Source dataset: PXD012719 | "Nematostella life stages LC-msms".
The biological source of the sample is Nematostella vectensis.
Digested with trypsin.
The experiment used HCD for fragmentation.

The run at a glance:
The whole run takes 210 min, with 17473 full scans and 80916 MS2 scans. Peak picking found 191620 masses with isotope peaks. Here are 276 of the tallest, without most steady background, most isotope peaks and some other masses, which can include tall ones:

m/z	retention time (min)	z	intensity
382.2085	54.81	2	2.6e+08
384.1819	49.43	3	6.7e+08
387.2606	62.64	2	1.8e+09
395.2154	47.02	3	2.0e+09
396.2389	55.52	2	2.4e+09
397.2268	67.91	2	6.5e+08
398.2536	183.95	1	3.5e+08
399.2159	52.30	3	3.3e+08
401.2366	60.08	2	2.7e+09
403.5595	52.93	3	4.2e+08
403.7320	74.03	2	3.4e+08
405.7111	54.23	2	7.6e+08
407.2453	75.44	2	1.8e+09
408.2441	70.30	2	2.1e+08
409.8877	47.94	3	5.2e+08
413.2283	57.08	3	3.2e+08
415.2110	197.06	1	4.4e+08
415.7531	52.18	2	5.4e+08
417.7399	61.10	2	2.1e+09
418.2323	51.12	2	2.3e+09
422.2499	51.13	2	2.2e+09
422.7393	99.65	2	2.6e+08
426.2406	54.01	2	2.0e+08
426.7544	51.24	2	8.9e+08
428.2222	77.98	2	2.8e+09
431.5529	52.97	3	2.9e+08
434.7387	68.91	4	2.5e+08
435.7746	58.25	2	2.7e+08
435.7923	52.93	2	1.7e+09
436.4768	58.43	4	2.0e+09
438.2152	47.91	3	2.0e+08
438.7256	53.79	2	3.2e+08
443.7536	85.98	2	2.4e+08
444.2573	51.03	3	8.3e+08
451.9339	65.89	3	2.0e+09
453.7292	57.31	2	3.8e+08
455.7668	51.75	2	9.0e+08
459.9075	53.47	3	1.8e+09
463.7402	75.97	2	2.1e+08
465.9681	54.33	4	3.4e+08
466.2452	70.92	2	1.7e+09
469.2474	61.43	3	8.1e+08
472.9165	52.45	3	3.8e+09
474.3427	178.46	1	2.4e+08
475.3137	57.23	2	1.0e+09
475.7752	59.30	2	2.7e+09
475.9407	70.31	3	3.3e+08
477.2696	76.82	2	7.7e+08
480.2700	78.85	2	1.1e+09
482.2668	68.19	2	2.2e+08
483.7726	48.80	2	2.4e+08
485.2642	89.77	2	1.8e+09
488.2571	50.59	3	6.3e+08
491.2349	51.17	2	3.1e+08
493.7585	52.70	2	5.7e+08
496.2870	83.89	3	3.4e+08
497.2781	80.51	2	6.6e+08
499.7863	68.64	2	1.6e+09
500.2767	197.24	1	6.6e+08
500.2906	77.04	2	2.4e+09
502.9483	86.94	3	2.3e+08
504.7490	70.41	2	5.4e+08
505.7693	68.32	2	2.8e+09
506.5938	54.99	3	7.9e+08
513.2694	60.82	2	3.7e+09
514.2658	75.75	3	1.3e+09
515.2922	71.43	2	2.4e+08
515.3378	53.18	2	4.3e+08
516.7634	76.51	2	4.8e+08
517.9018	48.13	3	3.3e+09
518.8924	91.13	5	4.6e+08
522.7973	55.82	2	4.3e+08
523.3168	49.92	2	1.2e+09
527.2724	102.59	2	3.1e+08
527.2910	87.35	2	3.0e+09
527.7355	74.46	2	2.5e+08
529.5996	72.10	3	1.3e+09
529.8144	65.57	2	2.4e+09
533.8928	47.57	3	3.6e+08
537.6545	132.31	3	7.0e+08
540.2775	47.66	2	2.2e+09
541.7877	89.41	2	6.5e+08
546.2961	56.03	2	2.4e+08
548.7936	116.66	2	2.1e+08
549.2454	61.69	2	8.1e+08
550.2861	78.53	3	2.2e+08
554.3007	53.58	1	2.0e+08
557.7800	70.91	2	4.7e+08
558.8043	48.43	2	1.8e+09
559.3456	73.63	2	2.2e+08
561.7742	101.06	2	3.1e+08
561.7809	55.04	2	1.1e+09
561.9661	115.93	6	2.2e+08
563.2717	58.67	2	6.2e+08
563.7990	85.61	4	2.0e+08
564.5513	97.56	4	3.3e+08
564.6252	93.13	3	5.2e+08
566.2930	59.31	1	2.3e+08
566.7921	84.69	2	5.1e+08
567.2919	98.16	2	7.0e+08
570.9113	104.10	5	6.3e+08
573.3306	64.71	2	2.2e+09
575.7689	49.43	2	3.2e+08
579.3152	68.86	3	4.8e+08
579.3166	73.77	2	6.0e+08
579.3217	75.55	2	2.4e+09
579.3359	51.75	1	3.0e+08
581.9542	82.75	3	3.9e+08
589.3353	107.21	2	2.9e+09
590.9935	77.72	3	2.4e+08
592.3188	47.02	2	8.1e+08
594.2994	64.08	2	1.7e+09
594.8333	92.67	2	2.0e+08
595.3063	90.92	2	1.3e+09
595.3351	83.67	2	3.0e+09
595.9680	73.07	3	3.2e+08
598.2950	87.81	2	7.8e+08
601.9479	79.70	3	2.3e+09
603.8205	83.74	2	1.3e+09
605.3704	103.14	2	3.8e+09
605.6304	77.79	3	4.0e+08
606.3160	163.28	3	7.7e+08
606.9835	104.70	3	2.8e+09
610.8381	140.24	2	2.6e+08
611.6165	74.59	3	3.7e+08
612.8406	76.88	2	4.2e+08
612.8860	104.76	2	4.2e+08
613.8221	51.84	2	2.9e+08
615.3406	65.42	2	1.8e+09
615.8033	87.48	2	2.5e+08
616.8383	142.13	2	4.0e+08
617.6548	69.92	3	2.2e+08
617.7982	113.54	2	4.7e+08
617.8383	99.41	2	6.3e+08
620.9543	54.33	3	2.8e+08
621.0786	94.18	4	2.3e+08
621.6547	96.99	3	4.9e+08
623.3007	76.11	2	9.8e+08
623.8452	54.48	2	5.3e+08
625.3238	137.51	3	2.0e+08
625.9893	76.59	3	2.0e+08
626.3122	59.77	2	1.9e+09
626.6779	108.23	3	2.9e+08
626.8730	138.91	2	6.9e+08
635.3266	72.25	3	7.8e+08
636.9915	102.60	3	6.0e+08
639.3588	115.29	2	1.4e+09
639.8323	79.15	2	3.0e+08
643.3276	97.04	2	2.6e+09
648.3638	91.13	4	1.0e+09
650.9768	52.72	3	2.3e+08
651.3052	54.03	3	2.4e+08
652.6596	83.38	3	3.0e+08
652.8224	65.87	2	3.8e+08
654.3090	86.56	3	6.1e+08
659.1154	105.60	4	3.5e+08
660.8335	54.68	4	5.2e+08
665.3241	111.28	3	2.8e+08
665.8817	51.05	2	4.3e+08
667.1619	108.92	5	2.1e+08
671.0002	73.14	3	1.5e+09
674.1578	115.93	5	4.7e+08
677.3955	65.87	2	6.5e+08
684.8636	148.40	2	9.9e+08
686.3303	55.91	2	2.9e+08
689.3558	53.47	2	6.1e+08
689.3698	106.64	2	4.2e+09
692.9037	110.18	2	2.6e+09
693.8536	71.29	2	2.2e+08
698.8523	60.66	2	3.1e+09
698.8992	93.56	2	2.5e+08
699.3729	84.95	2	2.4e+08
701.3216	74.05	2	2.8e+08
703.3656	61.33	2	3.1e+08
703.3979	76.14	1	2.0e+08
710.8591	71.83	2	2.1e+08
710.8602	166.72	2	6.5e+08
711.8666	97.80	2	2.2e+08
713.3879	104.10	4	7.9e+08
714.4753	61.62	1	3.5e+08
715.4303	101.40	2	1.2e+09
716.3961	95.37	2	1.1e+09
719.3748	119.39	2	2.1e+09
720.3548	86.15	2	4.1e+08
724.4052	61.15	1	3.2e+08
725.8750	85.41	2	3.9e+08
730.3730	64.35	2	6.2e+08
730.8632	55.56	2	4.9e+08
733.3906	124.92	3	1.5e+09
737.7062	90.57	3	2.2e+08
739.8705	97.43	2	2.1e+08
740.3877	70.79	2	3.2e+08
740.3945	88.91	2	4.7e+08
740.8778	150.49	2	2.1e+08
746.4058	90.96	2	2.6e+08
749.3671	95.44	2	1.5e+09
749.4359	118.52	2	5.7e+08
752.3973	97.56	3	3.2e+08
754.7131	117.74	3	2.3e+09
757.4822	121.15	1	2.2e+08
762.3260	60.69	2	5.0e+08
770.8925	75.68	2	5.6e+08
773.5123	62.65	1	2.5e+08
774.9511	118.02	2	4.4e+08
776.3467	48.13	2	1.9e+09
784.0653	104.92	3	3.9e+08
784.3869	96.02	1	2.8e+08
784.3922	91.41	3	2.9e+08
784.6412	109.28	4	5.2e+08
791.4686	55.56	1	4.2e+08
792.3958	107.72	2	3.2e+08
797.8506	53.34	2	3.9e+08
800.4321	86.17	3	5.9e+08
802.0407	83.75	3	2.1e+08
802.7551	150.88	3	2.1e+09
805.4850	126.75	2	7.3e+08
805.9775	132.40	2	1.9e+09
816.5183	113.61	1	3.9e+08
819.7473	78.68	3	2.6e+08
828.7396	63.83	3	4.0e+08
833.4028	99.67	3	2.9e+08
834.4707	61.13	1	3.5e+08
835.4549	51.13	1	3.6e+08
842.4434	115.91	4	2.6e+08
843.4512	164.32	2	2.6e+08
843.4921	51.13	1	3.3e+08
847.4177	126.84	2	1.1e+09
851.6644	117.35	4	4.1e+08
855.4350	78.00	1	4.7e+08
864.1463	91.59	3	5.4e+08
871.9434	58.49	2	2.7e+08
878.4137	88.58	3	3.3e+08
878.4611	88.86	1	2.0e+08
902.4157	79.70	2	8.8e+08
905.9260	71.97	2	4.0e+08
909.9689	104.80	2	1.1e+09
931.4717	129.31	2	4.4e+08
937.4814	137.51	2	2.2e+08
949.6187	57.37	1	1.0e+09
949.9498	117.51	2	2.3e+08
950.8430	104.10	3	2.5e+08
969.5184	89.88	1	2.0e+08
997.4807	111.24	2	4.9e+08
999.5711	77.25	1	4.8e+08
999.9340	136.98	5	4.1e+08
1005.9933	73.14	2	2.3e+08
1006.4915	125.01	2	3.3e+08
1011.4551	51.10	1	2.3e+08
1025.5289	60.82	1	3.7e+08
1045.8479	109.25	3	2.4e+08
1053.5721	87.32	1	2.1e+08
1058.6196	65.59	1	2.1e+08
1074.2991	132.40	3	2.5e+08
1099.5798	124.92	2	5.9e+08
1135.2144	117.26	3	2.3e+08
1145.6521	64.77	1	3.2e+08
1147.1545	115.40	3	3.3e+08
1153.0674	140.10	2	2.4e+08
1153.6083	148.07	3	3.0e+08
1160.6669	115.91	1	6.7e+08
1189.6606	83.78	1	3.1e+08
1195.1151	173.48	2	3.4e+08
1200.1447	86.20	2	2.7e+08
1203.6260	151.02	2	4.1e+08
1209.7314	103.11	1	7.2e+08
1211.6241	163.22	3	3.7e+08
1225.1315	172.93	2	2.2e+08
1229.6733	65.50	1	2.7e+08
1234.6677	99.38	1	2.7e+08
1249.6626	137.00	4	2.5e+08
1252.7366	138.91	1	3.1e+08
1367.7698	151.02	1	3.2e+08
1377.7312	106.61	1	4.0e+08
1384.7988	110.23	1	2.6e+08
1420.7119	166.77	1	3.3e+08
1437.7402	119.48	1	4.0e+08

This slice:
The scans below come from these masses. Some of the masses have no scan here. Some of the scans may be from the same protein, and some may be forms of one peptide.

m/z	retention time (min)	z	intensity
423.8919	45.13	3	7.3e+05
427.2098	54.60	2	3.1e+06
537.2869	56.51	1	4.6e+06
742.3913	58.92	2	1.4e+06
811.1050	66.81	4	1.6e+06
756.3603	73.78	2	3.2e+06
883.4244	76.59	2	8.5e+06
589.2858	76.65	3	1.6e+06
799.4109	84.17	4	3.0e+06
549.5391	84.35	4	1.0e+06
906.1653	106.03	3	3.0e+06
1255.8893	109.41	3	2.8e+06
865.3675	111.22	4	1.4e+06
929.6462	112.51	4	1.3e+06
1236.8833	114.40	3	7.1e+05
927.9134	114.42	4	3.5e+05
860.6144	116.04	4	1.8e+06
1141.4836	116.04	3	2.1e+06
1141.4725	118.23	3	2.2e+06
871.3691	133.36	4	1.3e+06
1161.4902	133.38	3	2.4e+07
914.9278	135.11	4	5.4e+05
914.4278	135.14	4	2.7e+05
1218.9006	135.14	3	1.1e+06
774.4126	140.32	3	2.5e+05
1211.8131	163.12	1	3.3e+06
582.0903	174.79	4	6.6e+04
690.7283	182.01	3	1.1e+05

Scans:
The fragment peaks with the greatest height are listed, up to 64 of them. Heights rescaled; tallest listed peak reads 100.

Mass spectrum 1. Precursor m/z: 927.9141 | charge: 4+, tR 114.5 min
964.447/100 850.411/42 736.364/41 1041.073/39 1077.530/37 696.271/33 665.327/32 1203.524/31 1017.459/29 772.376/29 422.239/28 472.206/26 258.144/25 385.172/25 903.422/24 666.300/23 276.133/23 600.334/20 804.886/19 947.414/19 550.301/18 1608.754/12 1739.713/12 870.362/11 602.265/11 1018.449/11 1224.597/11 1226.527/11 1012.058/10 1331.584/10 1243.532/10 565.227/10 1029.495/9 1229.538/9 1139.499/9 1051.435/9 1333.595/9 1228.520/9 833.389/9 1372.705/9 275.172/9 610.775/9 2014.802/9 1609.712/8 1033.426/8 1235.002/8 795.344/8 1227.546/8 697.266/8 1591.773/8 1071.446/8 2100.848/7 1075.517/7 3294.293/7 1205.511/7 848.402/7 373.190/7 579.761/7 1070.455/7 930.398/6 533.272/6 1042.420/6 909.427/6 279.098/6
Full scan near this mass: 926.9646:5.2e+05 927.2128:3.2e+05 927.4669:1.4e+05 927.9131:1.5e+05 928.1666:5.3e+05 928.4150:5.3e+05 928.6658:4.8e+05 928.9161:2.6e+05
Ion assignments:
mz,ion
275.17,y(2) +QK
422.24,y(3) +F
550.30,y(4) +Q
665.33,y(5) +D
736.36,y(6) +A
850.41,y(7) +N
964.45,y(8) +N
1077.53,y(9) +L
1224.60,y(10) +F
1608.75,y(14)
804.89,y(14)++
848.40,y(15)++ +S
600.33,b(5)
772.38,b(7) +GD
903.42,b(8) +M
1017.46,b(9) +N
1203.52,b(11) +GE
602.27,b(11)++
1331.58,b(12) +Q
666.30,b(12)++
2100.85,b(18)
258.14,y(2)-NH3
533.27,y(4)-NH3
833.39,y(7)-NH3
947.41,y(8)-NH3
1042.42,b(18)-NH3++
276.13,int FQ
279.10,int YD
385.17,int PTGE
Assignment: LRGLC[+57.0215]GDMNGEQYDEFQSPTGEFLNNADQFQK (firm, 99%)
From: Vitellogenin (NEMVEDRAFT_v1g205229, A7S177)

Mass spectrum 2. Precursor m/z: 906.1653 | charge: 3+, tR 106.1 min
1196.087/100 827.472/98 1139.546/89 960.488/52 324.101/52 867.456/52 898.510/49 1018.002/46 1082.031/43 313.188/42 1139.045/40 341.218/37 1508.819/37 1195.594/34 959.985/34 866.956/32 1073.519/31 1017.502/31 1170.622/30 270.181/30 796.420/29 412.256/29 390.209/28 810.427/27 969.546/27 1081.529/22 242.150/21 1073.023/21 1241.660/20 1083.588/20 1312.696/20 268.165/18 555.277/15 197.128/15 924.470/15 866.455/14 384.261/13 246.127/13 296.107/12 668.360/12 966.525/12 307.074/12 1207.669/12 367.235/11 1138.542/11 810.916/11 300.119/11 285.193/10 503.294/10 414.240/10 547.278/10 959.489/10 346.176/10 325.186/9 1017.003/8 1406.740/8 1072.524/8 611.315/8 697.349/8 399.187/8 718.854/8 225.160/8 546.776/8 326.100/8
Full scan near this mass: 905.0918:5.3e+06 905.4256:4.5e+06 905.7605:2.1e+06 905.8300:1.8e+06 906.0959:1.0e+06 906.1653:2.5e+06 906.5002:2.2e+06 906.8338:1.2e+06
Ion assignments: no assignments
Assignment: not identified

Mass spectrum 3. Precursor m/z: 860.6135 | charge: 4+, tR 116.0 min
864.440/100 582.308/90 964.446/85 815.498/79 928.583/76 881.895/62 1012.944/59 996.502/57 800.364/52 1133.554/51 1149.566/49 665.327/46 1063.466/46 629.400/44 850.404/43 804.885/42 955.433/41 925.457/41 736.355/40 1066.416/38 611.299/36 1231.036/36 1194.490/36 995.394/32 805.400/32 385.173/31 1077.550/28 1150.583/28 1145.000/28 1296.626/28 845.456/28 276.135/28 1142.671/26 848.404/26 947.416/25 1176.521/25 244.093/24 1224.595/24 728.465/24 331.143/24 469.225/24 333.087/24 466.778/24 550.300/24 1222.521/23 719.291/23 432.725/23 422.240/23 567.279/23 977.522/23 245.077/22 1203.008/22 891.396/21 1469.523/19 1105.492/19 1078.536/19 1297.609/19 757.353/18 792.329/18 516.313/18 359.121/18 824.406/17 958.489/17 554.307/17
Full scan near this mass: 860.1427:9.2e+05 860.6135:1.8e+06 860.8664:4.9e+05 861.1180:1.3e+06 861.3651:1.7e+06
Against scan 1, the neutral mass is about 269.20 Da lighter. Shared peaks include that scan's y(5), y(6), y(7), y(8), y(9), y(10), y(14)++ and y(15)++.
Ion assignments:
mz,ion
422.24,y(3) +FQK
550.30,y(4) +Q
665.33,y(5) +D
736.36,y(6) +A
850.40,y(7) +N
964.45,y(8) +N
1077.55,y(9) +L
1224.60,y(10) +F
804.89,y(14)++
848.40,y(15)++ +S
331.14,b(3) +GLC[+57.0215]
1469.52,b(13)
947.42,y(8)-NH3
333.09,int C[+57.0215]GD
385.17,int PTGE
Assignment: GLC[+57.0215]GDMNGEQYDEFQSPTGEFLNNADQFQK (good, 90%)
From: Vitellogenin (NEMVEDRAFT_v1g205229, A7S177)

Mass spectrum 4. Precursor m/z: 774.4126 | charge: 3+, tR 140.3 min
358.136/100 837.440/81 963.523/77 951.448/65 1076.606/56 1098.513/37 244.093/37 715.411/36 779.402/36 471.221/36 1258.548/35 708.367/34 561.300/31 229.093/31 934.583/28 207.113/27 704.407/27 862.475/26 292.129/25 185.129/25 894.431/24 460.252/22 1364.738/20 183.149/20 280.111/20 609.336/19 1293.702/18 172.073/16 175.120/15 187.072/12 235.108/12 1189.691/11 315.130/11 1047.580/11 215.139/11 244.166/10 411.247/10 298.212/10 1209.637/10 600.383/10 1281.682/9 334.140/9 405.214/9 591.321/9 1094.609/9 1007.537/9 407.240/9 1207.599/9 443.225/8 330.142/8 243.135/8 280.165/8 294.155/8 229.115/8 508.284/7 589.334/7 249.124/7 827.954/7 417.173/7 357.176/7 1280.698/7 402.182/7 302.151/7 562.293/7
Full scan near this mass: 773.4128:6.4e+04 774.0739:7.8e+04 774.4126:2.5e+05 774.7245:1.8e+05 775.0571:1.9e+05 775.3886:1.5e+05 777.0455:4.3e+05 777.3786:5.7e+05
Ion assignments: no assignments
Assignment: no peptide assigned

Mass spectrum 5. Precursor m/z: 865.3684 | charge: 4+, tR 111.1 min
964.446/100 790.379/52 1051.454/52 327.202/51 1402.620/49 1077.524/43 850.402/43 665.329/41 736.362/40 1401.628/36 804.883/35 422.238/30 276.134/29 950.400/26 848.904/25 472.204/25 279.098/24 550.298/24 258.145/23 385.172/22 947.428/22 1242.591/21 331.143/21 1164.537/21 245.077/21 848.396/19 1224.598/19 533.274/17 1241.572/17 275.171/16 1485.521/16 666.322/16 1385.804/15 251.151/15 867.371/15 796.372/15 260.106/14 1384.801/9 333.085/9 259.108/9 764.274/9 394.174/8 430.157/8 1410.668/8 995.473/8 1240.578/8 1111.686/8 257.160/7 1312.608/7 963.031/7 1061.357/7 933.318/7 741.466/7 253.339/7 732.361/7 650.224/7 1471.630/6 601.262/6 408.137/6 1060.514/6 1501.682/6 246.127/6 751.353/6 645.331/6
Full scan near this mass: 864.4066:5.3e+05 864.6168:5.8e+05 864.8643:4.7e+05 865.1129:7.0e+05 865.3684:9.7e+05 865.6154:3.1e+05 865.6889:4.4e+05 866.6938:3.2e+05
Ion assignments:
mz,ion
275.17,y(2) +QK
422.24,y(3) +F
550.30,y(4) +Q
665.33,y(5) +D
736.36,y(6) +A
850.40,y(7) +N
964.45,y(8) +N
1077.52,y(9) +L
1224.60,y(10) +F
1410.67,y(12) +GE
804.88,y(14)++ +PT
848.40,y(15)++ +S
331.14,b(3) +GLC[+57.0215]
650.22,b(6) +GDM[+15.9949]
764.27,b(7) +N
1485.52,b(13)
257.16,y(2)-H2O
258.15,y(2)-NH3
533.27,y(4)-NH3
947.43,y(8)-NH3
1060.51,y(9)-NH3
796.37,y(14)-NH3++
1061.36,b(10)-NH3
245.08,int DE
276.13,int FQ
279.10,int YD
333.09,int C[+57.0215]GD
385.17,int PTGE
408.14,int YDE
848.90,y(15)++ isotope
Assignment: GLC[+57.0215]GDM[+15.9949]NGEQYDEFQSPTGEFLNNADQFQK selected as M+3 (good, 95%)
From: Vitellogenin (NEMVEDRAFT_v1g205229, A7S177)

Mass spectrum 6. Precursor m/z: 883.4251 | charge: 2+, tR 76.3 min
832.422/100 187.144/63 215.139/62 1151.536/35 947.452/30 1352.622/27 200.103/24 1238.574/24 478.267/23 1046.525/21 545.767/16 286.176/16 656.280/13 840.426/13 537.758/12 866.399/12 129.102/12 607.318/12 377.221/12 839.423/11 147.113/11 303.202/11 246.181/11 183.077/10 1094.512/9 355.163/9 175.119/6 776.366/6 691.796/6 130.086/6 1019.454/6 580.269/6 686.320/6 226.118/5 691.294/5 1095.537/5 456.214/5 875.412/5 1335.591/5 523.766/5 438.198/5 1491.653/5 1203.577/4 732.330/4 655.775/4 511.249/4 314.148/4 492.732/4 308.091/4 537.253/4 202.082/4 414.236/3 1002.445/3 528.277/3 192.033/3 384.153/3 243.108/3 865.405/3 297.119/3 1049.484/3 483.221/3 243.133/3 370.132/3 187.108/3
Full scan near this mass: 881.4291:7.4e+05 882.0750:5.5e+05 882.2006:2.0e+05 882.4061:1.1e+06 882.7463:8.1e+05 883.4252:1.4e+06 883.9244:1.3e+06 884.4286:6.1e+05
Ion assignments:
mz,ion
147.11,y(1) +K
246.18,y(2) +V
377.22,y(3) +M
478.27,y(4) +T
607.32,y(5) +E
832.42,y(7) +PQ
947.45,y(8) +D
1094.51,y(9) +F
1151.54,y(10) +G
1238.57,y(11) +S
1352.62,y(12) +N
776.37,y(14)++ +AQ
215.14,b(2) +TL
286.18,b(3) +A
414.24,b(4) +Q
528.28,b(5) +N
129.10,y(1)-H2O
130.09,y(1)-NH3
1335.59,y(12)-NH3
732.33,y(13)-NH3++
511.25,b(5)-NH3
187.14,a(2)
200.10,int AQ
202.08,int NS
226.12,int PQ
243.11,int QN
314.15,int AQN
355.16,int PQE
686.32,int PQETMV
Assignment: TLAQNSGFDPQETMVK (firm, 99%)
From: Uncharacterized protein (NEMVEDRAFT_v1g160314, A7RLY5)

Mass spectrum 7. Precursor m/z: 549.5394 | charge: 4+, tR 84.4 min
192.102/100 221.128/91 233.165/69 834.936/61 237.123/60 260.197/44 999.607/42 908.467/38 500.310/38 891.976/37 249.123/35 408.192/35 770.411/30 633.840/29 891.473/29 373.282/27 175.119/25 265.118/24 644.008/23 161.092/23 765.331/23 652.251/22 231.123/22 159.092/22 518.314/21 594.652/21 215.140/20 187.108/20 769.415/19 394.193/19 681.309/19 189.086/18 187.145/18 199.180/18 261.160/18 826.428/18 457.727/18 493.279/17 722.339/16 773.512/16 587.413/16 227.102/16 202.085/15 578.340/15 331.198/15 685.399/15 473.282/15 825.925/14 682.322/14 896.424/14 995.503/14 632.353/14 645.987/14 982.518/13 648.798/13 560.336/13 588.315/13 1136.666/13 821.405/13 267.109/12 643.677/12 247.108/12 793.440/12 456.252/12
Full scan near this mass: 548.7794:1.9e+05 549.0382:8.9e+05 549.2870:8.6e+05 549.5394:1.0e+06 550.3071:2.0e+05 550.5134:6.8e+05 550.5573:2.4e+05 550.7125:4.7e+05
Ion assignments:
mz,ion
260.20,y(2) +IK
373.28,y(3) +L
187.15,y(3)++
587.41,y(5) +TI
773.51,y(7) +SV
999.61,y(9) +PE
500.31,y(9)++
1136.67,y(10) +H
770.41,y(13)++ +DC[+57.0215]K
834.94,y(14)++ +E
891.47,y(15)++ +I
594.65,y(15)+++
643.68,y(16)+++ +F
265.12,b(2) +YT
825.93,y(14)-H2O++
826.43,y(14)-NH3++
247.11,b(2)-H2O
237.12,a(2)
644.01,y(16)+++ isotope
891.98,y(15)++ isotope
Assignment: YTFIEDC[+57.0215]KHPESVTILIK selected as M+2 (firm, 99%)
From: Uncharacterized protein (NEMVEDRAFT_v1g160314, A7RLY5)

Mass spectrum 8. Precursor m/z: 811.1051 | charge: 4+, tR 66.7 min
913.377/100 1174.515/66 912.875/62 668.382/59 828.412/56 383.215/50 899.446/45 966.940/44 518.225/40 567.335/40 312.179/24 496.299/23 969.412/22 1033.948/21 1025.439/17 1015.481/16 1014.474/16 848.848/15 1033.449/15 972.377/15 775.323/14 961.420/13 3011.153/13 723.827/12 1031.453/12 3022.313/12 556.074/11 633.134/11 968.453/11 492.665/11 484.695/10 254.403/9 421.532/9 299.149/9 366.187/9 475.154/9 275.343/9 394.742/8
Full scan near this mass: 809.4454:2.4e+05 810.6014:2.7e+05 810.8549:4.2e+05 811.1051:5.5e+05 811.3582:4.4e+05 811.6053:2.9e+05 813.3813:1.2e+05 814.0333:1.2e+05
Ion assignments:
mz,ion
312.18,y(2) +HR
383.22,y(3) +A
496.30,y(4) +I
567.34,y(5) +A
668.38,y(6) +T
828.41,y(7) +C[+57.0215]
899.45,y(8) +A
1014.47,y(9) +D
1174.52,y(10) +C[+57.0215]
966.94,y(17)++
972.38,b(8)
912.88,b(16)++
969.41,b(17)++ +I
1033.45,b(18)++ +Q
366.19,y(3)-NH3
518.23,int PGSFE
913.38,b(16)++ isotope
1015.48,y(9) isotope
1033.95,b(18)++ isotope
Assignment: MTEEEQHSPHTPGSFEIQC[+57.0215]DAC[+57.0215]TAIAHR selected as M+2 (good, 90%)
From: DUF3456 domain-containing protein (NEMVEDRAFT_v1g240423, A7RSQ2)

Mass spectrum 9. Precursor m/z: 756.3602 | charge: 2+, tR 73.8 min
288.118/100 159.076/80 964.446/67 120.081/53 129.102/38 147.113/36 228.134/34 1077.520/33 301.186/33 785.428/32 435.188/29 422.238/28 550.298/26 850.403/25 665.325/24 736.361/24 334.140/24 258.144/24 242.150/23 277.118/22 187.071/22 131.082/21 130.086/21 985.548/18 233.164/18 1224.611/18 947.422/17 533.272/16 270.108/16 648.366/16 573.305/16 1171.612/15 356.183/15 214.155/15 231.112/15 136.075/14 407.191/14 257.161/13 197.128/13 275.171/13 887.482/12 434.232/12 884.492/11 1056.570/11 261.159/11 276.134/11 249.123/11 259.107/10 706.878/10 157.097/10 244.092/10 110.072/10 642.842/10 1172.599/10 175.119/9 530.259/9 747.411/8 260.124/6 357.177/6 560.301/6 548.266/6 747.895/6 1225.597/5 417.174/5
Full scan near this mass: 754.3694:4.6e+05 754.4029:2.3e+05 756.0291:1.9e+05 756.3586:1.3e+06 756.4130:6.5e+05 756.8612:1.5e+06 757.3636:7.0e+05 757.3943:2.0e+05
Compared with scan 3, this peptide measures about 1927.72 Da lighter. Shared peaks include scan 3's y(3), y(4), y(5), y(6), y(7), y(8) and y(10).
Ion assignments:
mz,ion
147.11,y(1) +K
275.17,y(2) +Q
422.24,y(3) +F
550.30,y(4) +Q
665.33,y(5) +D
736.36,y(6) +A
850.40,y(7) +N
964.45,y(8) +N
1077.52,y(9) +L
1224.61,y(10) +F
159.08,b(2) +TG
288.12,b(3) +E
435.19,b(4) +F
548.27,b(5) +L
129.10,y(1)-H2O
130.09,y(1)-NH3
257.16,y(2)-H2O
258.14,y(2)-NH3
533.27,y(4)-NH3
947.42,y(8)-NH3
270.11,b(3)-H2O
417.17,b(4)-H2O
530.26,b(5)-H2O
131.08,a(2)
260.12,a(3)
407.19,a(4)
187.07,int GE
228.13,int LN
233.16,int FL-CO
244.09,int DQ
249.12,int EF-CO
259.11,int EF-H2O
261.16,int FL
276.13,int QF
277.12,int EF
334.14,int GEF
120.08,imm(F)
Assignment: TGEFLNNADQFQK (firm, 99%)
From: Vitellogenin (NEMVEDRAFT_v1g205229, A7S177)

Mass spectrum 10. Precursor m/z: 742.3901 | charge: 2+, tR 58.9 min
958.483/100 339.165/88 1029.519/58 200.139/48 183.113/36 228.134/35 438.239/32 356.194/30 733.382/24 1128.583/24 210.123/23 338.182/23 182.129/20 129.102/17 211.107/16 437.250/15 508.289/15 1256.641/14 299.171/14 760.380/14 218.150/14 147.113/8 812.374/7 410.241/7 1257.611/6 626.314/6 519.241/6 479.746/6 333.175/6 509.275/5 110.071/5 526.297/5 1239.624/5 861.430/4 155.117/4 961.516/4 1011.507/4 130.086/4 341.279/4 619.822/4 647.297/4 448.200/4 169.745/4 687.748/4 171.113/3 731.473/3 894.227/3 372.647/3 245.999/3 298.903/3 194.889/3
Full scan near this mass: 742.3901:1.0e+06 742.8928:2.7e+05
Ion assignments:
mz,ion
147.11,y(1) +K
218.15,y(2) +A
333.18,y(3) +D
448.20,y(4) +D
519.24,y(5) +A
647.30,y(6) +Q
760.38,y(7) +L
861.43,y(8) +T
958.48,y(9) +P
479.75,y(9)++
1029.52,y(10) +A
1128.58,y(11) +V
1256.64,y(12) +Q
228.13,b(2) +QV
356.19,b(3) +Q
526.30,b(5) +VA
129.10,y(1)-H2O
130.09,y(1)-NH3
1011.51,y(10)-H2O
1239.62,y(12)-NH3
619.82,y(12)-H2O++
210.12,b(2)-H2O
211.11,b(2)-NH3
338.18,b(3)-H2O
339.17,b(3)-NH3
437.25,b(4)-H2O
438.24,b(4)-NH3
508.29,b(5)-H2O
509.28,b(5)-NH3
200.14,a(2)
733.38,parent-H2O++
171.11,int VA
299.17,int QVA
626.31,int PTLQAD
Assignment: QVQVAPTLQADDAK (firm, 99%)
From: Translation initiation factor eIF2B subunit delta (NEMVEDRAFT_v1g174250, A7STS2)

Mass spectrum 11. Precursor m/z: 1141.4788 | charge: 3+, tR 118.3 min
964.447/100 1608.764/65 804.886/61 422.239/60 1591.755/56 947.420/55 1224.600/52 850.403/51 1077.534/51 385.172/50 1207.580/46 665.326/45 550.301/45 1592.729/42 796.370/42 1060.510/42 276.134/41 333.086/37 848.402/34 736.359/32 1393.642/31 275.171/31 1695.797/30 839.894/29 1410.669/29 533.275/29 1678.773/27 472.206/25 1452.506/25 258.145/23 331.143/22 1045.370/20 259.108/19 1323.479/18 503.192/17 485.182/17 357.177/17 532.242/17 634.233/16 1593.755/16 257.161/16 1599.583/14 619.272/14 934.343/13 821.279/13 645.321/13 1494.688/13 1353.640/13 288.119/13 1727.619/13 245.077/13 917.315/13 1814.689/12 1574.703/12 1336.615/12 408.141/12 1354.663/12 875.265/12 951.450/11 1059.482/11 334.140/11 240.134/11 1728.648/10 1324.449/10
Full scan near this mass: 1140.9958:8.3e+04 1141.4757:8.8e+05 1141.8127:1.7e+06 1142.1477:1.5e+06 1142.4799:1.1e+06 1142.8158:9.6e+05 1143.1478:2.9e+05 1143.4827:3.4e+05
Ion assignments:
mz,ion
275.17,y(2) +QK
422.24,y(3) +F
550.30,y(4) +Q
665.33,y(5) +D
736.36,y(6) +A
850.40,y(7) +N
964.45,y(8) +N
1077.53,y(9) +L
1224.60,y(10) +F
1353.64,y(11) +E
1410.67,y(12) +G
1608.76,y(14) +PT
804.89,y(14)++
1695.80,y(15) +S
848.40,y(15)++
331.14,b(3) +GLC[+57.0215]
503.19,b(5) +GD
634.23,b(6) +M
917.32,b(9) +N[-17.0265]GE
1045.37,b(10) +Q
1452.51,b(13) +YDE
1599.58,b(14) +F
1727.62,b(15) +Q
257.16,y(2)-H2O
258.15,y(2)-NH3
533.28,y(4)-NH3
947.42,y(8)-NH3
1060.51,y(9)-NH3
1207.58,y(10)-NH3
1336.62,y(11)-NH3
1393.64,y(12)-NH3
1494.69,y(13)-NH3
796.37,y(14)-NH3++
1678.77,y(15)-NH3
839.89,y(15)-NH3++
485.18,b(5)-H2O
245.08,int DE
276.13,int FQ
288.12,int TGE
333.09,int C[+57.0215]GD
334.14,int GEF
385.17,int PTGE
408.14,int YDE
532.24,int PTGEF
645.32,int PTGEFL
Assignment: GLC[+57.0215]GDMN[-17.0265]GEQYDEFQSPTGEFLNNADQFQK (tentative, 40%) / GLC[+57.0215]GDMNGEQ[-17.0265]YDEFQSPTGEFLNNADQFQK (speculative, 35%)
From: Vitellogenin (NEMVEDRAFT_v1g205229, A7S177), if the peptide is right

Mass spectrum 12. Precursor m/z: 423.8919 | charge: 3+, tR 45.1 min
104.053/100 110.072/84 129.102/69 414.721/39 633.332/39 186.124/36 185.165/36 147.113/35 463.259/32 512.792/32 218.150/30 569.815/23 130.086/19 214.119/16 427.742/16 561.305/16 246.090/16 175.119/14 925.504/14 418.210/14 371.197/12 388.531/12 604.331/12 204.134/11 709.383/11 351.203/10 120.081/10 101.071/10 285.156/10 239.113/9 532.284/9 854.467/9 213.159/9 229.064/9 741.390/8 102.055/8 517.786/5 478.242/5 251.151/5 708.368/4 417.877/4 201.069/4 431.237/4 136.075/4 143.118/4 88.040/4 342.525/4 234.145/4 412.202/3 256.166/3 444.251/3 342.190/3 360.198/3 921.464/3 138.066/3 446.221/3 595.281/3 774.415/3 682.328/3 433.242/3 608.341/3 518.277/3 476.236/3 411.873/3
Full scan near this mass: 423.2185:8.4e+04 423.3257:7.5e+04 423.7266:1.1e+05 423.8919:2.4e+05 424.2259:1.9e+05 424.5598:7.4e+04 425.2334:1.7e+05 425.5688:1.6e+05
Ion assignments:
mz,ion
147.11,y(1) +K
218.15,y(2) +A
476.24,y(4) +EE
604.33,y(5) +K
741.39,y(6) +H
371.20,y(6)++
854.47,y(7) +L
427.74,y(7)++
925.50,y(8) +A
463.26,y(8)++
512.79,y(9)++ +V
569.82,y(10)++ +N
246.09,b(2) +MN
129.10,y(1)-H2O
130.09,y(1)-NH3
561.31,y(10)-NH3++
229.06,b(2)-NH3
186.12,int NV-CO
214.12,int NV
251.15,int LH
285.16,int NVA
102.06,imm(E)
104.05,imm(M)
110.07,imm(H)
Assignment: MNVALHKEEAK (firm, 99%)
From: DUF3456 domain-containing protein (NEMVEDRAFT_v1g240423, A7RSQ2)

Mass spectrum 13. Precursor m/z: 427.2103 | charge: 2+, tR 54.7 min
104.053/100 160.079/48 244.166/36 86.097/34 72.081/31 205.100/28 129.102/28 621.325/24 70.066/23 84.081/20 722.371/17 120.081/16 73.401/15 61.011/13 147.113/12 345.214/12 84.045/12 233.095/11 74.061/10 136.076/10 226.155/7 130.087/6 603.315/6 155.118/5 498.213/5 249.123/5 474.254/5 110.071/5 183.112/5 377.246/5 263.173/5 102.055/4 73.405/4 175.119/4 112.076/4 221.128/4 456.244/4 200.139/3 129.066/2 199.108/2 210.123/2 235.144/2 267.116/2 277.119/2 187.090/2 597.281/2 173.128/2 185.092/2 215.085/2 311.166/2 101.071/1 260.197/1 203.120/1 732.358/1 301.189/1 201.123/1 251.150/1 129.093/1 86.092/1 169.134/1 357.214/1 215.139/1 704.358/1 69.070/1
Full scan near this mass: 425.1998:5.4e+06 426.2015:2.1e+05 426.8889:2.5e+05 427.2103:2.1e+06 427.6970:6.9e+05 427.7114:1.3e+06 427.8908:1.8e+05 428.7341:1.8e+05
Ion assignments:
mz,ion
147.11,y(1) +K
244.17,y(2) +P
345.21,y(3) +T
474.25,y(4) +E
621.33,y(5) +F
311.17,y(5)++
722.37,y(6) +T
233.10,b(2) +MT
129.10,y(1)-H2O
130.09,y(1)-NH3
226.16,y(2)-H2O
456.24,y(4)-H2O
603.32,y(5)-H2O
704.36,y(6)-H2O
215.09,b(2)-H2O
205.10,a(2)
199.11,int TP
221.13,int TF-CO
249.12,int TF
277.12,int FE
70.07,imm(P)
74.06,imm(T)
84.05,imm(E-H2O)
84.08,imm(K-NH3)
102.06,imm(E)
104.05,imm(M)
120.08,imm(F)
Assignment: MTFETPK (firm, 99%)
From: DUF3456 domain-containing protein (NEMVEDRAFT_v1g240423, A7RSQ2)

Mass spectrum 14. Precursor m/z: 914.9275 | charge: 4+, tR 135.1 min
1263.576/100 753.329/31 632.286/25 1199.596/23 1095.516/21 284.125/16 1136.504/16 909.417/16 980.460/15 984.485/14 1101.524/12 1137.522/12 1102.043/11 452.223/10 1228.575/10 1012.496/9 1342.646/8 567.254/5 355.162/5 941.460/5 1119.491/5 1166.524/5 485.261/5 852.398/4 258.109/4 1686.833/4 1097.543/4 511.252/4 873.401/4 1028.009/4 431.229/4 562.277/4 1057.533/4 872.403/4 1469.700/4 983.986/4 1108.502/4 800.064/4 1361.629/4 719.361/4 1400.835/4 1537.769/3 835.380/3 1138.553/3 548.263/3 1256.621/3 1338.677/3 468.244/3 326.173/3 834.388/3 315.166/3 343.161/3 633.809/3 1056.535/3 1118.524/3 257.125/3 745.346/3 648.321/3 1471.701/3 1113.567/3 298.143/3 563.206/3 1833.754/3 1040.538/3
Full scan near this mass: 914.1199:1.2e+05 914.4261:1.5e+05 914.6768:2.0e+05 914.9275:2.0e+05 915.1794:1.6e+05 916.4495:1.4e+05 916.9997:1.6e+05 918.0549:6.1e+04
Ion assignments:
mz,ion
452.22,y(3) +NYR
567.25,y(4) +D
284.13,y(4)++
753.33,y(5) +W
852.40,y(6) +V
909.42,y(7) +G
980.46,y(8) +A
1166.52,y(10) +AD
1263.58,y(11) +P
632.29,y(11)++
485.26,b(4)
648.32,b(5) +Y
719.36,b(6) +A
834.39,b(7) +D
1136.50,b(10) +SNT
835.38,y(6)-NH3
745.35,y(13)-H2O++
1119.49,b(10)-NH3
1471.70,b(14)-NH3
258.11,int GEA
343.16,int DAGV
355.16,int PADA
468.24,int PVGVD
511.25,int PADAGV
Assignment: LLEEYADSNTPVGVDLSSGEAMIPADAGVWDNYR selected as M+2 (good, 85%)
From: Uncharacterized protein (NEMVEDRAFT_v1g160314, A7RLY5)

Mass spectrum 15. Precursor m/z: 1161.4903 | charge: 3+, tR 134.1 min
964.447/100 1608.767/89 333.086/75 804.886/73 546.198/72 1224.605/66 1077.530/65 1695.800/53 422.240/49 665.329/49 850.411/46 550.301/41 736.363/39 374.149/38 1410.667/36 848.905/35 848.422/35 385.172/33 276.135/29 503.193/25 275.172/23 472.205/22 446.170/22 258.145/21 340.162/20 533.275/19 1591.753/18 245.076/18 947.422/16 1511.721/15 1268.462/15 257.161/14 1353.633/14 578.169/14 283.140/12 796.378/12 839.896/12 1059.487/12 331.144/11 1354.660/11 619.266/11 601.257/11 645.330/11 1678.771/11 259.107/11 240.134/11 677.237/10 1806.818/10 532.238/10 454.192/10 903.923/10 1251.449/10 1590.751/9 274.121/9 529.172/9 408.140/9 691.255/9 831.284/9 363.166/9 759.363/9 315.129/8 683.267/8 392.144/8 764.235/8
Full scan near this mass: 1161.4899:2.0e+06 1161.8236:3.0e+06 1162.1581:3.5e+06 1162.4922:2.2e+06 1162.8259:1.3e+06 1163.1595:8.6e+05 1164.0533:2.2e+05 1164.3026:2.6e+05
Compared with scan 3, this peptide measures about 43.02 Da heavier. The peaks in common include scan 3's y(4), y(5), y(6), y(7), y(8), y(9), y(10) and y(14)++.
Ion assignments:
mz,ion
275.17,y(2) +QK
422.24,y(3) +F
550.30,y(4) +Q
665.33,y(5) +D
736.36,y(6) +A
850.41,y(7) +N
964.45,y(8) +N
1077.53,y(9) +L
1224.61,y(10) +F
1353.63,y(11) +E
1410.67,y(12) +G
1511.72,y(13) +T
1608.77,y(14) +P
804.89,y(14)++
1695.80,y(15) +S
374.15,b(3) +[+43.0058]-GLC[+57.0215]
546.20,b(5) +GD
677.24,b(6) +M
1268.46,b(11)
257.16,y(2)-H2O
258.15,y(2)-NH3
533.28,y(4)-NH3
947.42,y(8)-NH3
1590.75,y(14)-H2O
1591.75,y(14)-NH3
796.38,y(14)-NH3++
1678.77,y(15)-NH3
839.90,y(15)-NH3++
1806.82,y(16)-NH3
903.92,y(16)-NH3++
831.28,b(8)-NH3
1251.45,b(11)-NH3
245.08,int DE
274.12,int LC[+57.0215]
276.14,int FQ
315.13,int GEQ
331.14,int LC[+57.0215]G
333.09,int C[+57.0215]GD
363.17,int FQS
385.17,int PTGE
392.14,int DEF
408.14,int YDE
446.17,int LC[+57.0215]GD
532.24,int PTGEF
645.33,int PTGEFL
Assignment: [+43.0058]-GLC[+57.0215]GDMNGEQYDEFQSPTGEFLNNADQFQK (tentative, 50%)
From: Vitellogenin (NEMVEDRAFT_v1g205229, A7S177), if the peptide is right

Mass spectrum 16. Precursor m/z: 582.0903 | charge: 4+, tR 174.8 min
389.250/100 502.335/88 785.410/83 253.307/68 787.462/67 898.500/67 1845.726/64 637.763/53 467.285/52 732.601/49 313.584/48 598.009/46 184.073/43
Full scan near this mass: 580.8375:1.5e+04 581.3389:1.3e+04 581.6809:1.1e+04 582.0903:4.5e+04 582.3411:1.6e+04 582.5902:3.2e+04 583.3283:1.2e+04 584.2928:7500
Ion assignments:
mz,ion
389.25,y(3) +TIR
502.34,y(4) +L
787.46,y(7) +DAV
785.41,b(7)
898.50,b(8) +L
Assignment: VRTELADLLTEVVVDAVLTIR (good, 90%)
From: Uncharacterized protein (NEMVEDRAFT_v1g160314, A7RLY5)

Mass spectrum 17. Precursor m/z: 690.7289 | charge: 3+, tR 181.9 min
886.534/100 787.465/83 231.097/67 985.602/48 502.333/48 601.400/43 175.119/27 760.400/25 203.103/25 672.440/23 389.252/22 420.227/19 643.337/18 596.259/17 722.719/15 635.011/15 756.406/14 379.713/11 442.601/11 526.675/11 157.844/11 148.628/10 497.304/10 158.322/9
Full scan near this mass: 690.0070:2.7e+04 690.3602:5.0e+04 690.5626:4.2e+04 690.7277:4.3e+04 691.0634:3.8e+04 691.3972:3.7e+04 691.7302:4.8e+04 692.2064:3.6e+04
Relative to scan 16, this peptide measures about 255.17 Da lighter. Recurring here: that scan's y(3), y(4) and y(7).
Ion assignments:
mz,ion
175.12,y(1) +R
389.25,y(3) +TI
502.33,y(4) +L
601.40,y(5) +V
672.44,y(6) +A
787.47,y(7) +D
886.53,y(8) +V
985.60,y(9) +V
231.10,b(2) +TE
756.41,b(7)
203.10,a(2)
Assignment: TELADLLTEVVVDAVLTIR (firm, 99%)
From: Uncharacterized protein (NEMVEDRAFT_v1g160314, A7RLY5)

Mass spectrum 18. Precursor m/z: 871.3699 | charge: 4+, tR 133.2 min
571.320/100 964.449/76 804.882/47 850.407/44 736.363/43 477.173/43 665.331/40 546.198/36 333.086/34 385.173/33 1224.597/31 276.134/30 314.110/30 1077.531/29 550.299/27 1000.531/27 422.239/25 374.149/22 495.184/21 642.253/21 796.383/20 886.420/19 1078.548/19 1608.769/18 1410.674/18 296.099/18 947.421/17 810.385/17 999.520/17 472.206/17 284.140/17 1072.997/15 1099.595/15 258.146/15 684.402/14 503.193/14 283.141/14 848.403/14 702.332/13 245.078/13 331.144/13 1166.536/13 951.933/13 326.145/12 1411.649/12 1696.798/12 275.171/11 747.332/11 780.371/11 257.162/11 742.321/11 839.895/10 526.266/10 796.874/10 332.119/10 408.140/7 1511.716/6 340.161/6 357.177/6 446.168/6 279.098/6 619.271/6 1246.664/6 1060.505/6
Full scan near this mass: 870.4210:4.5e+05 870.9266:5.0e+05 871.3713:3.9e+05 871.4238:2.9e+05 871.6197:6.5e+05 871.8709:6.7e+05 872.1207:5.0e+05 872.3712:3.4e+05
Compared with scan 3, this peptide measures about 43.03 Da heavier. Shared peaks include that scan's y(5), y(6), y(7), y(8), y(9), y(10), y(14)++ and y(15)++.
Ion assignments:
mz,ion
275.17,y(2) +QK
422.24,y(3) +F
550.30,y(4) +Q
665.33,y(5) +D
736.36,y(6) +A
850.41,y(7) +N
964.45,y(8) +N
1077.53,y(9) +L
1224.60,y(10) +F
1410.67,y(12) +GE
1511.72,y(13) +T
1608.77,y(14) +P
804.88,y(14)++
848.40,y(15)++ +S
374.15,b(3) +[+43.0058]-GLC[+57.0215]
546.20,b(5) +GD
257.16,y(2)-H2O
258.15,y(2)-NH3
947.42,y(8)-NH3
1060.51,y(9)-NH3
796.38,y(14)-NH3++
839.90,y(15)-NH3++
245.08,int DE
276.13,int FQ
279.10,int YD
331.14,int LC[+57.0215]G
333.09,int C[+57.0215]GD
385.17,int PTGE
408.14,int YDE
446.17,int LC[+57.0215]GD
Assignment: [+43.0058]-GLC[+57.0215]GDMNGEQYDEFQSPTGEFLNNADQFQK (fair, 80%)
From: Vitellogenin (NEMVEDRAFT_v1g205229, A7S177), if the peptide is right

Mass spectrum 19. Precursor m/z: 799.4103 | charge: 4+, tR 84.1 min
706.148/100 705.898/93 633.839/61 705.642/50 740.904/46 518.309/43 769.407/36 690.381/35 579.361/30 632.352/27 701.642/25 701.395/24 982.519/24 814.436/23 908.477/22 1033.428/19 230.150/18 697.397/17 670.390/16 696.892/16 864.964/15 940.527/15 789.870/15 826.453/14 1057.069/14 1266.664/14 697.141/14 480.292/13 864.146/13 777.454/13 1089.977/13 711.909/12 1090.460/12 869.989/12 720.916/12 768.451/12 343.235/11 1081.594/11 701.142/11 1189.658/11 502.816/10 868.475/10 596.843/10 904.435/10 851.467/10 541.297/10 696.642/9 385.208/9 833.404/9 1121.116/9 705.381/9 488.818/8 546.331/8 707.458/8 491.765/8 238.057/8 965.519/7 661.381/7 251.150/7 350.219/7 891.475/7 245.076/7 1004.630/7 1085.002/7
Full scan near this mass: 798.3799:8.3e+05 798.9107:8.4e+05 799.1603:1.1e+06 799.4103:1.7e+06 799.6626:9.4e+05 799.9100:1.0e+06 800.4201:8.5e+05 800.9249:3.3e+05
Ion assignments: no assignments
Assignment: none found

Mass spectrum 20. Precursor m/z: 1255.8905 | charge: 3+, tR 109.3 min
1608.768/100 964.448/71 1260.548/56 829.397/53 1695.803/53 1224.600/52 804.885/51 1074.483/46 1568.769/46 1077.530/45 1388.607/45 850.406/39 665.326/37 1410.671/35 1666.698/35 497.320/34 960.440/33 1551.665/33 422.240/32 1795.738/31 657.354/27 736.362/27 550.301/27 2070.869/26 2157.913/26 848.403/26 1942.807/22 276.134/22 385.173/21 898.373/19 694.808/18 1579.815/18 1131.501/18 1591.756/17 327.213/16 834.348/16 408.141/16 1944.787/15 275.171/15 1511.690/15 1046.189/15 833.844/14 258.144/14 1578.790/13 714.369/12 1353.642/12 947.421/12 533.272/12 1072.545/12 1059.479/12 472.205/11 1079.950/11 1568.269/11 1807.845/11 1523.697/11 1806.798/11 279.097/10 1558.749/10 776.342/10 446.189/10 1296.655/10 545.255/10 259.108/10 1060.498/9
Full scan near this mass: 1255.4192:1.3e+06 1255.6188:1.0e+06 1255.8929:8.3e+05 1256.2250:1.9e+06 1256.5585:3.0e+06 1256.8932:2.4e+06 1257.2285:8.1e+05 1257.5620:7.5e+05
Ion assignments:
mz,ion
275.17,y(2) +QK
422.24,y(3) +F
550.30,y(4) +Q
665.33,y(5) +D
736.36,y(6) +A
850.41,y(7) +N
964.45,y(8) +N
1077.53,y(9) +L
1224.60,y(10) +F
1353.64,y(11) +E
1410.67,y(12) +G
1608.77,y(14) +PT
804.89,y(14)++
1695.80,y(15) +S
848.40,y(15)++
327.21,b(2) +[+57.0215]-LR
497.32,b(4) +GL
657.35,b(5) +C[+57.0215]
714.37,b(6) +G
829.40,b(7) +D
960.44,b(8) +M
1074.48,b(9) +N
1131.50,b(10) +G
1260.55,b(11) +E
1388.61,b(12) +Q
694.81,b(12)++
1551.67,b(13) +Y
776.34,b(13)++
1666.70,b(14) +D
833.84,b(14)++
1795.74,b(15) +E
898.37,b(15)++
1942.81,b(16) +F
2070.87,b(17) +Q
2157.91,b(18) +S
258.14,y(2)-NH3
533.27,y(4)-NH3
947.42,y(8)-NH3
1060.50,y(9)-NH3
1591.76,y(14)-NH3
472.21,b(8)-NH3++
276.13,int FQ
279.10,int YD
385.17,int PTGE
408.14,int YDE
834.35,b(14)++ isotope
Assignment: [+57.0215]-LRGLC[+57.0215]GDMNGEQYDEFQSPTGEFLNNADQFQK (speculative, 30%)
From: Vitellogenin (NEMVEDRAFT_v1g205229, A7S177), if the peptide is right

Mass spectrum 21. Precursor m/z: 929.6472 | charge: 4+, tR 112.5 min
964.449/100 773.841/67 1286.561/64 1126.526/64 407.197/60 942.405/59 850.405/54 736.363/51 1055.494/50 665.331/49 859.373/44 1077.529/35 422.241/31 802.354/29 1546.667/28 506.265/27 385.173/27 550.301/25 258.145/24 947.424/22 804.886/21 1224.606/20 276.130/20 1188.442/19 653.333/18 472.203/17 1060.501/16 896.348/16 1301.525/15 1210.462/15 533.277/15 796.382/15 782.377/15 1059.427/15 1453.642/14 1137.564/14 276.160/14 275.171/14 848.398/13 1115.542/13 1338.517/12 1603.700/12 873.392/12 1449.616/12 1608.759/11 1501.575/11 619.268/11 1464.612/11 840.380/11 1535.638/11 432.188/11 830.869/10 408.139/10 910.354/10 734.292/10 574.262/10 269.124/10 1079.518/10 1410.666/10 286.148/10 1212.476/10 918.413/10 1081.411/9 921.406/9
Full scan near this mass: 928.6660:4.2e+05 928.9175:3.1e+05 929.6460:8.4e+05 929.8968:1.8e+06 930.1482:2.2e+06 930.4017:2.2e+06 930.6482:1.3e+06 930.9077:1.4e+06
Ion assignments:
mz,ion
275.17,y(2) +QK
422.24,y(3) +F
550.30,y(4) +Q
665.33,y(5) +D
736.36,y(6) +A
850.41,y(7) +N
964.45,y(8) +N
1077.53,y(9) +L
1224.61,y(10) +F
1410.67,y(12) +GE
1608.76,y(14) +PT
804.89,y(14)++
848.40,y(15)++ +S
1210.46,b(11)
1338.52,b(12) +Q
1501.58,b(13) +Y
258.15,y(2)-NH3
533.28,y(4)-NH3
947.42,y(8)-NH3
1060.50,y(9)-NH3
796.38,y(14)-NH3++
574.26,b(5)-NH3
385.17,int PTGE
408.14,int YDE
Assignment: LRGLC[+47.9847]GDM[+15.9949]NGEQYDEFQSPTGEFLNNADQFQK (speculative, 35%)
From: Vitellogenin (NEMVEDRAFT_v1g205229, A7S177), if the peptide is right

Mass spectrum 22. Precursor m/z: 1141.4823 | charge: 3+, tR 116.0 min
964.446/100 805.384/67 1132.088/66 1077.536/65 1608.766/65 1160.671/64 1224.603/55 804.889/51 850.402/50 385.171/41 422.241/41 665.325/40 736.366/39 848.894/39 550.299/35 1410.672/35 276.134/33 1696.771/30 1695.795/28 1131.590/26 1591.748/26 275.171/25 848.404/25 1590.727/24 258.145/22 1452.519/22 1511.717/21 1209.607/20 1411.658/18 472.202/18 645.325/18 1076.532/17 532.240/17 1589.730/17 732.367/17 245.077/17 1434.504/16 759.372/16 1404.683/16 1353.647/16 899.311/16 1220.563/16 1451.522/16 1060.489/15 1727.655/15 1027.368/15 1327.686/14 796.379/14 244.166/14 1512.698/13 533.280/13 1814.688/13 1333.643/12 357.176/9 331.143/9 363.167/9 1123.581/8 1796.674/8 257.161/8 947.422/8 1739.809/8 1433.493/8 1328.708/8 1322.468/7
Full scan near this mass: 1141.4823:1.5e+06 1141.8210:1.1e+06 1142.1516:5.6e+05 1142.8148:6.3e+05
Relative to scan 3, this peptide measures about 17.00 Da lighter. The peaks in common include that scan's y(5), y(6), y(7), y(8), y(9), y(10), y(14)++ and y(15)++. Shifted by that mass: scan 3's b(13) to 1452.52.
Ion assignments:
mz,ion
275.17,y(2) +QK
422.24,y(3) +F
550.30,y(4) +Q
665.33,y(5) +D
736.37,y(6) +A
850.40,y(7) +N
964.45,y(8) +N
1077.54,y(9) +L
1224.60,y(10) +F
1353.65,y(11) +E
1410.67,y(12) +G
1511.72,y(13) +T
1608.77,y(14) +P
804.89,y(14)++
1695.80,y(15) +S
848.40,y(15)++
331.14,b(3) +GLC[+57.0215]
1452.52,b(13)
1727.66,b(15) +FQ
1814.69,b(16) +S
257.16,y(2)-H2O
258.15,y(2)-NH3
533.28,y(4)-NH3
947.42,y(8)-NH3
1591.75,y(14)-NH3
796.38,y(14)-NH3++
899.31,b(9)-H2O
1027.37,b(10)-H2O
1434.50,b(13)-H2O
1796.67,b(16)-H2O
245.08,int DE
276.13,int FQ
363.17,int FQS
385.17,int PTGE
532.24,int PTGEF
645.33,int PTGEFL
805.38,y(14)++ isotope
Assignment: GLC[+57.0215]GDMN[-17.0265]GEQYDEFQSPTGEFLNNADQFQK (tentative, 60%) / GLC[+57.0215]GDMNGEQ[-17.0265]YDEFQSPTGEFLNNADQFQK (speculative, 5%)
From: Vitellogenin (NEMVEDRAFT_v1g205229, A7S177), if the peptide is right

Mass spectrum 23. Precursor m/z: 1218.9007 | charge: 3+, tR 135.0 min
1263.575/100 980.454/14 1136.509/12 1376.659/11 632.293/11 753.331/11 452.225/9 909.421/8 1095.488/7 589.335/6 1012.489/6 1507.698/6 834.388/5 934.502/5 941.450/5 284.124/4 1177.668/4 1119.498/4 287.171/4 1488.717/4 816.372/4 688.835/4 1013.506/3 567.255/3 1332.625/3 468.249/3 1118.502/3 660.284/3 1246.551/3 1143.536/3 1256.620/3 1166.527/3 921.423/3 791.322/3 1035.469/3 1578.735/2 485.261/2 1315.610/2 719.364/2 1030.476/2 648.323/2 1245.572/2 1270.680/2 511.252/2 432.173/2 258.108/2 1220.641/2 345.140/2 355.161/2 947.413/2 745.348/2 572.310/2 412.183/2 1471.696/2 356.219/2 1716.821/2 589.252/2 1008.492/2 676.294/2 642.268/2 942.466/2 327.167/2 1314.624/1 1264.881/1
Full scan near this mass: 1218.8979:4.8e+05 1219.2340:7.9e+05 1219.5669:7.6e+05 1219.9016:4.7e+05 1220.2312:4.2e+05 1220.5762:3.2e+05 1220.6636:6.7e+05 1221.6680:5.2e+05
Ion assignments:
mz,ion
452.23,y(3) +NYR
567.26,y(4) +D
753.33,y(5) +W
909.42,y(7) +GV
980.45,y(8) +A
1095.49,y(9) +D
1166.53,y(10) +A
1263.58,y(11) +P
632.29,y(11)++
1376.66,y(12) +I
688.84,y(12)++
1507.70,y(13) +M
1578.74,y(14) +A
356.22,b(3) +LLE
485.26,b(4) +E
648.32,b(5) +Y
719.36,b(6) +A
834.39,b(7) +D
921.42,b(8) +S
1035.47,b(9) +N
1136.51,b(10) +T
1332.63,b(12) +PV
1488.72,b(14) +GV
1716.82,b(16) +DL
1245.57,y(11)-H2O
1246.55,y(11)-NH3
745.35,y(13)-H2O++
816.37,b(7)-H2O
1118.50,b(10)-H2O
1119.50,b(10)-NH3
1314.62,b(12)-H2O
1315.61,b(12)-NH3
1471.70,b(14)-NH3
258.11,int GEA
284.12,int PAD
345.14,int SGEA
355.16,int PADA
412.18,int PADAG
511.25,int PADAGV
Assignment: LLEEYADSNTPVGVDLSSGEAMIPADAGVWDNYR (firm, 99%)
From: Uncharacterized protein (NEMVEDRAFT_v1g160314, A7RLY5)

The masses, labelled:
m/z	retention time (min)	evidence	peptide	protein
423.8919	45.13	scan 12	MNVALHKEEAK	DUF3456 domain-containing protein (A7RSQ2)
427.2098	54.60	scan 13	MTFETPK	DUF3456 domain-containing protein (A7RSQ2)
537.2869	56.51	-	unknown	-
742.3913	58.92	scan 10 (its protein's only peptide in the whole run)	QVQVAPTLQADDAK	Translation initiation factor eIF2B subunit delta (A7STS2) (rests on one peptide)
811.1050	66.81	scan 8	MTEEEQHSPHTPGSFEIQC[+57.0215]DAC[+57.0215]TAIAHR selected as M+2	DUF3456 domain-containing protein (A7RSQ2)
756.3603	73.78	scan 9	TGEFLNNADQFQK	Vitellogenin (A7S177)
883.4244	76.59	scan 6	TLAQNSGFDPQETMVK	Uncharacterized protein (A7RLY5)
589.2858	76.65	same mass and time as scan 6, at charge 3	TLAQNSGFDPQETMVK	Uncharacterized protein (A7RLY5)
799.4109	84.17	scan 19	unknown	-
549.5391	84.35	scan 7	YTFIEDC[+57.0215]KHPESVTILIK selected as M+2	Uncharacterized protein (A7RLY5)
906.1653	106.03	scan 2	unknown	-
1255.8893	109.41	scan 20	[+57.0215]-LRGLC[+57.0215]GDMNGEQYDEFQSPTGEFLNNADQFQK (only a guess)	Vitellogenin (A7S177), if the peptide is right
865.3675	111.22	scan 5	GLC[+57.0215]GDM[+15.9949]NGEQYDEFQSPTGEFLNNADQFQK selected as M+3	Vitellogenin (A7S177)
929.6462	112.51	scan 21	LRGLC[+47.9847]GDM[+15.9949]NGEQYDEFQSPTGEFLNNADQFQK (only a guess)	Vitellogenin (A7S177), if the peptide is right
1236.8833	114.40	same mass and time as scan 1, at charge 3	LRGLC[+57.0215]GDMNGEQYDEFQSPTGEFLNNADQFQK	Vitellogenin (A7S177)
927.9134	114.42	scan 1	LRGLC[+57.0215]GDMNGEQYDEFQSPTGEFLNNADQFQK	Vitellogenin (A7S177)
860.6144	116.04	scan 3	GLC[+57.0215]GDMNGEQYDEFQSPTGEFLNNADQFQK	Vitellogenin (A7S177)
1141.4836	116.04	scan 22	GLC[+57.0215]GDMN[-17.0265]GEQYDEFQSPTGEFLNNADQFQK (uncertain)	Vitellogenin (A7S177), if the peptide is right
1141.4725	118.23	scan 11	GLC[+57.0215]GDMN[-17.0265]GEQYDEFQSPTGEFLNNADQFQK (only a guess)	Vitellogenin (A7S177), if the peptide is right
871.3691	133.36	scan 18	[+43.0058]-GLC[+57.0215]GDMNGEQYDEFQSPTGEFLNNADQFQK (uncertain)	Vitellogenin (A7S177), if the peptide is right
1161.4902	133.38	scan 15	[+43.0058]-GLC[+57.0215]GDMNGEQYDEFQSPTGEFLNNADQFQK (uncertain)	Vitellogenin (A7S177), if the peptide is right
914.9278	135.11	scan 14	LLEEYADSNTPVGVDLSSGEAMIPADAGVWDNYR selected as M+2	Uncharacterized protein (A7RLY5)
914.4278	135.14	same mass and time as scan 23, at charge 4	LLEEYADSNTPVGVDLSSGEAMIPADAGVWDNYR	Uncharacterized protein (A7RLY5)
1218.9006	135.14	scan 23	LLEEYADSNTPVGVDLSSGEAMIPADAGVWDNYR	Uncharacterized protein (A7RLY5)
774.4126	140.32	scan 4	unknown	-
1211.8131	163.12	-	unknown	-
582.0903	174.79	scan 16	VRTELADLLTEVVVDAVLTIR	Uncharacterized protein (A7RLY5)
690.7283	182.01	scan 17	TELADLLTEVVVDAVLTIR	Uncharacterized protein (A7RLY5)

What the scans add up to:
- Scans 1, 3, 5 and 9: 3 peptides of Vitellogenin (NEMVEDRAFT_v1g205229, A7S177). These scans cover residues 1451-1482 of its 1488 residues. Scans 11, 15, 18, 20, 21 and 22 may belong here too.
- Scans 6, 7, 14, 16, 17 and 23: 5 peptides of Uncharacterized protein (NEMVEDRAFT_v1g160314, A7RLY5). These scans cover residues 160-180, 362-379 and 452-501 of its 534 residues.
- Scans 8, 12 and 13: 3 peptides of DUF3456 domain-containing protein (NEMVEDRAFT_v1g240423, A7RSQ2). These scans cover residues 21-55 and 75-85 of its 214 residues.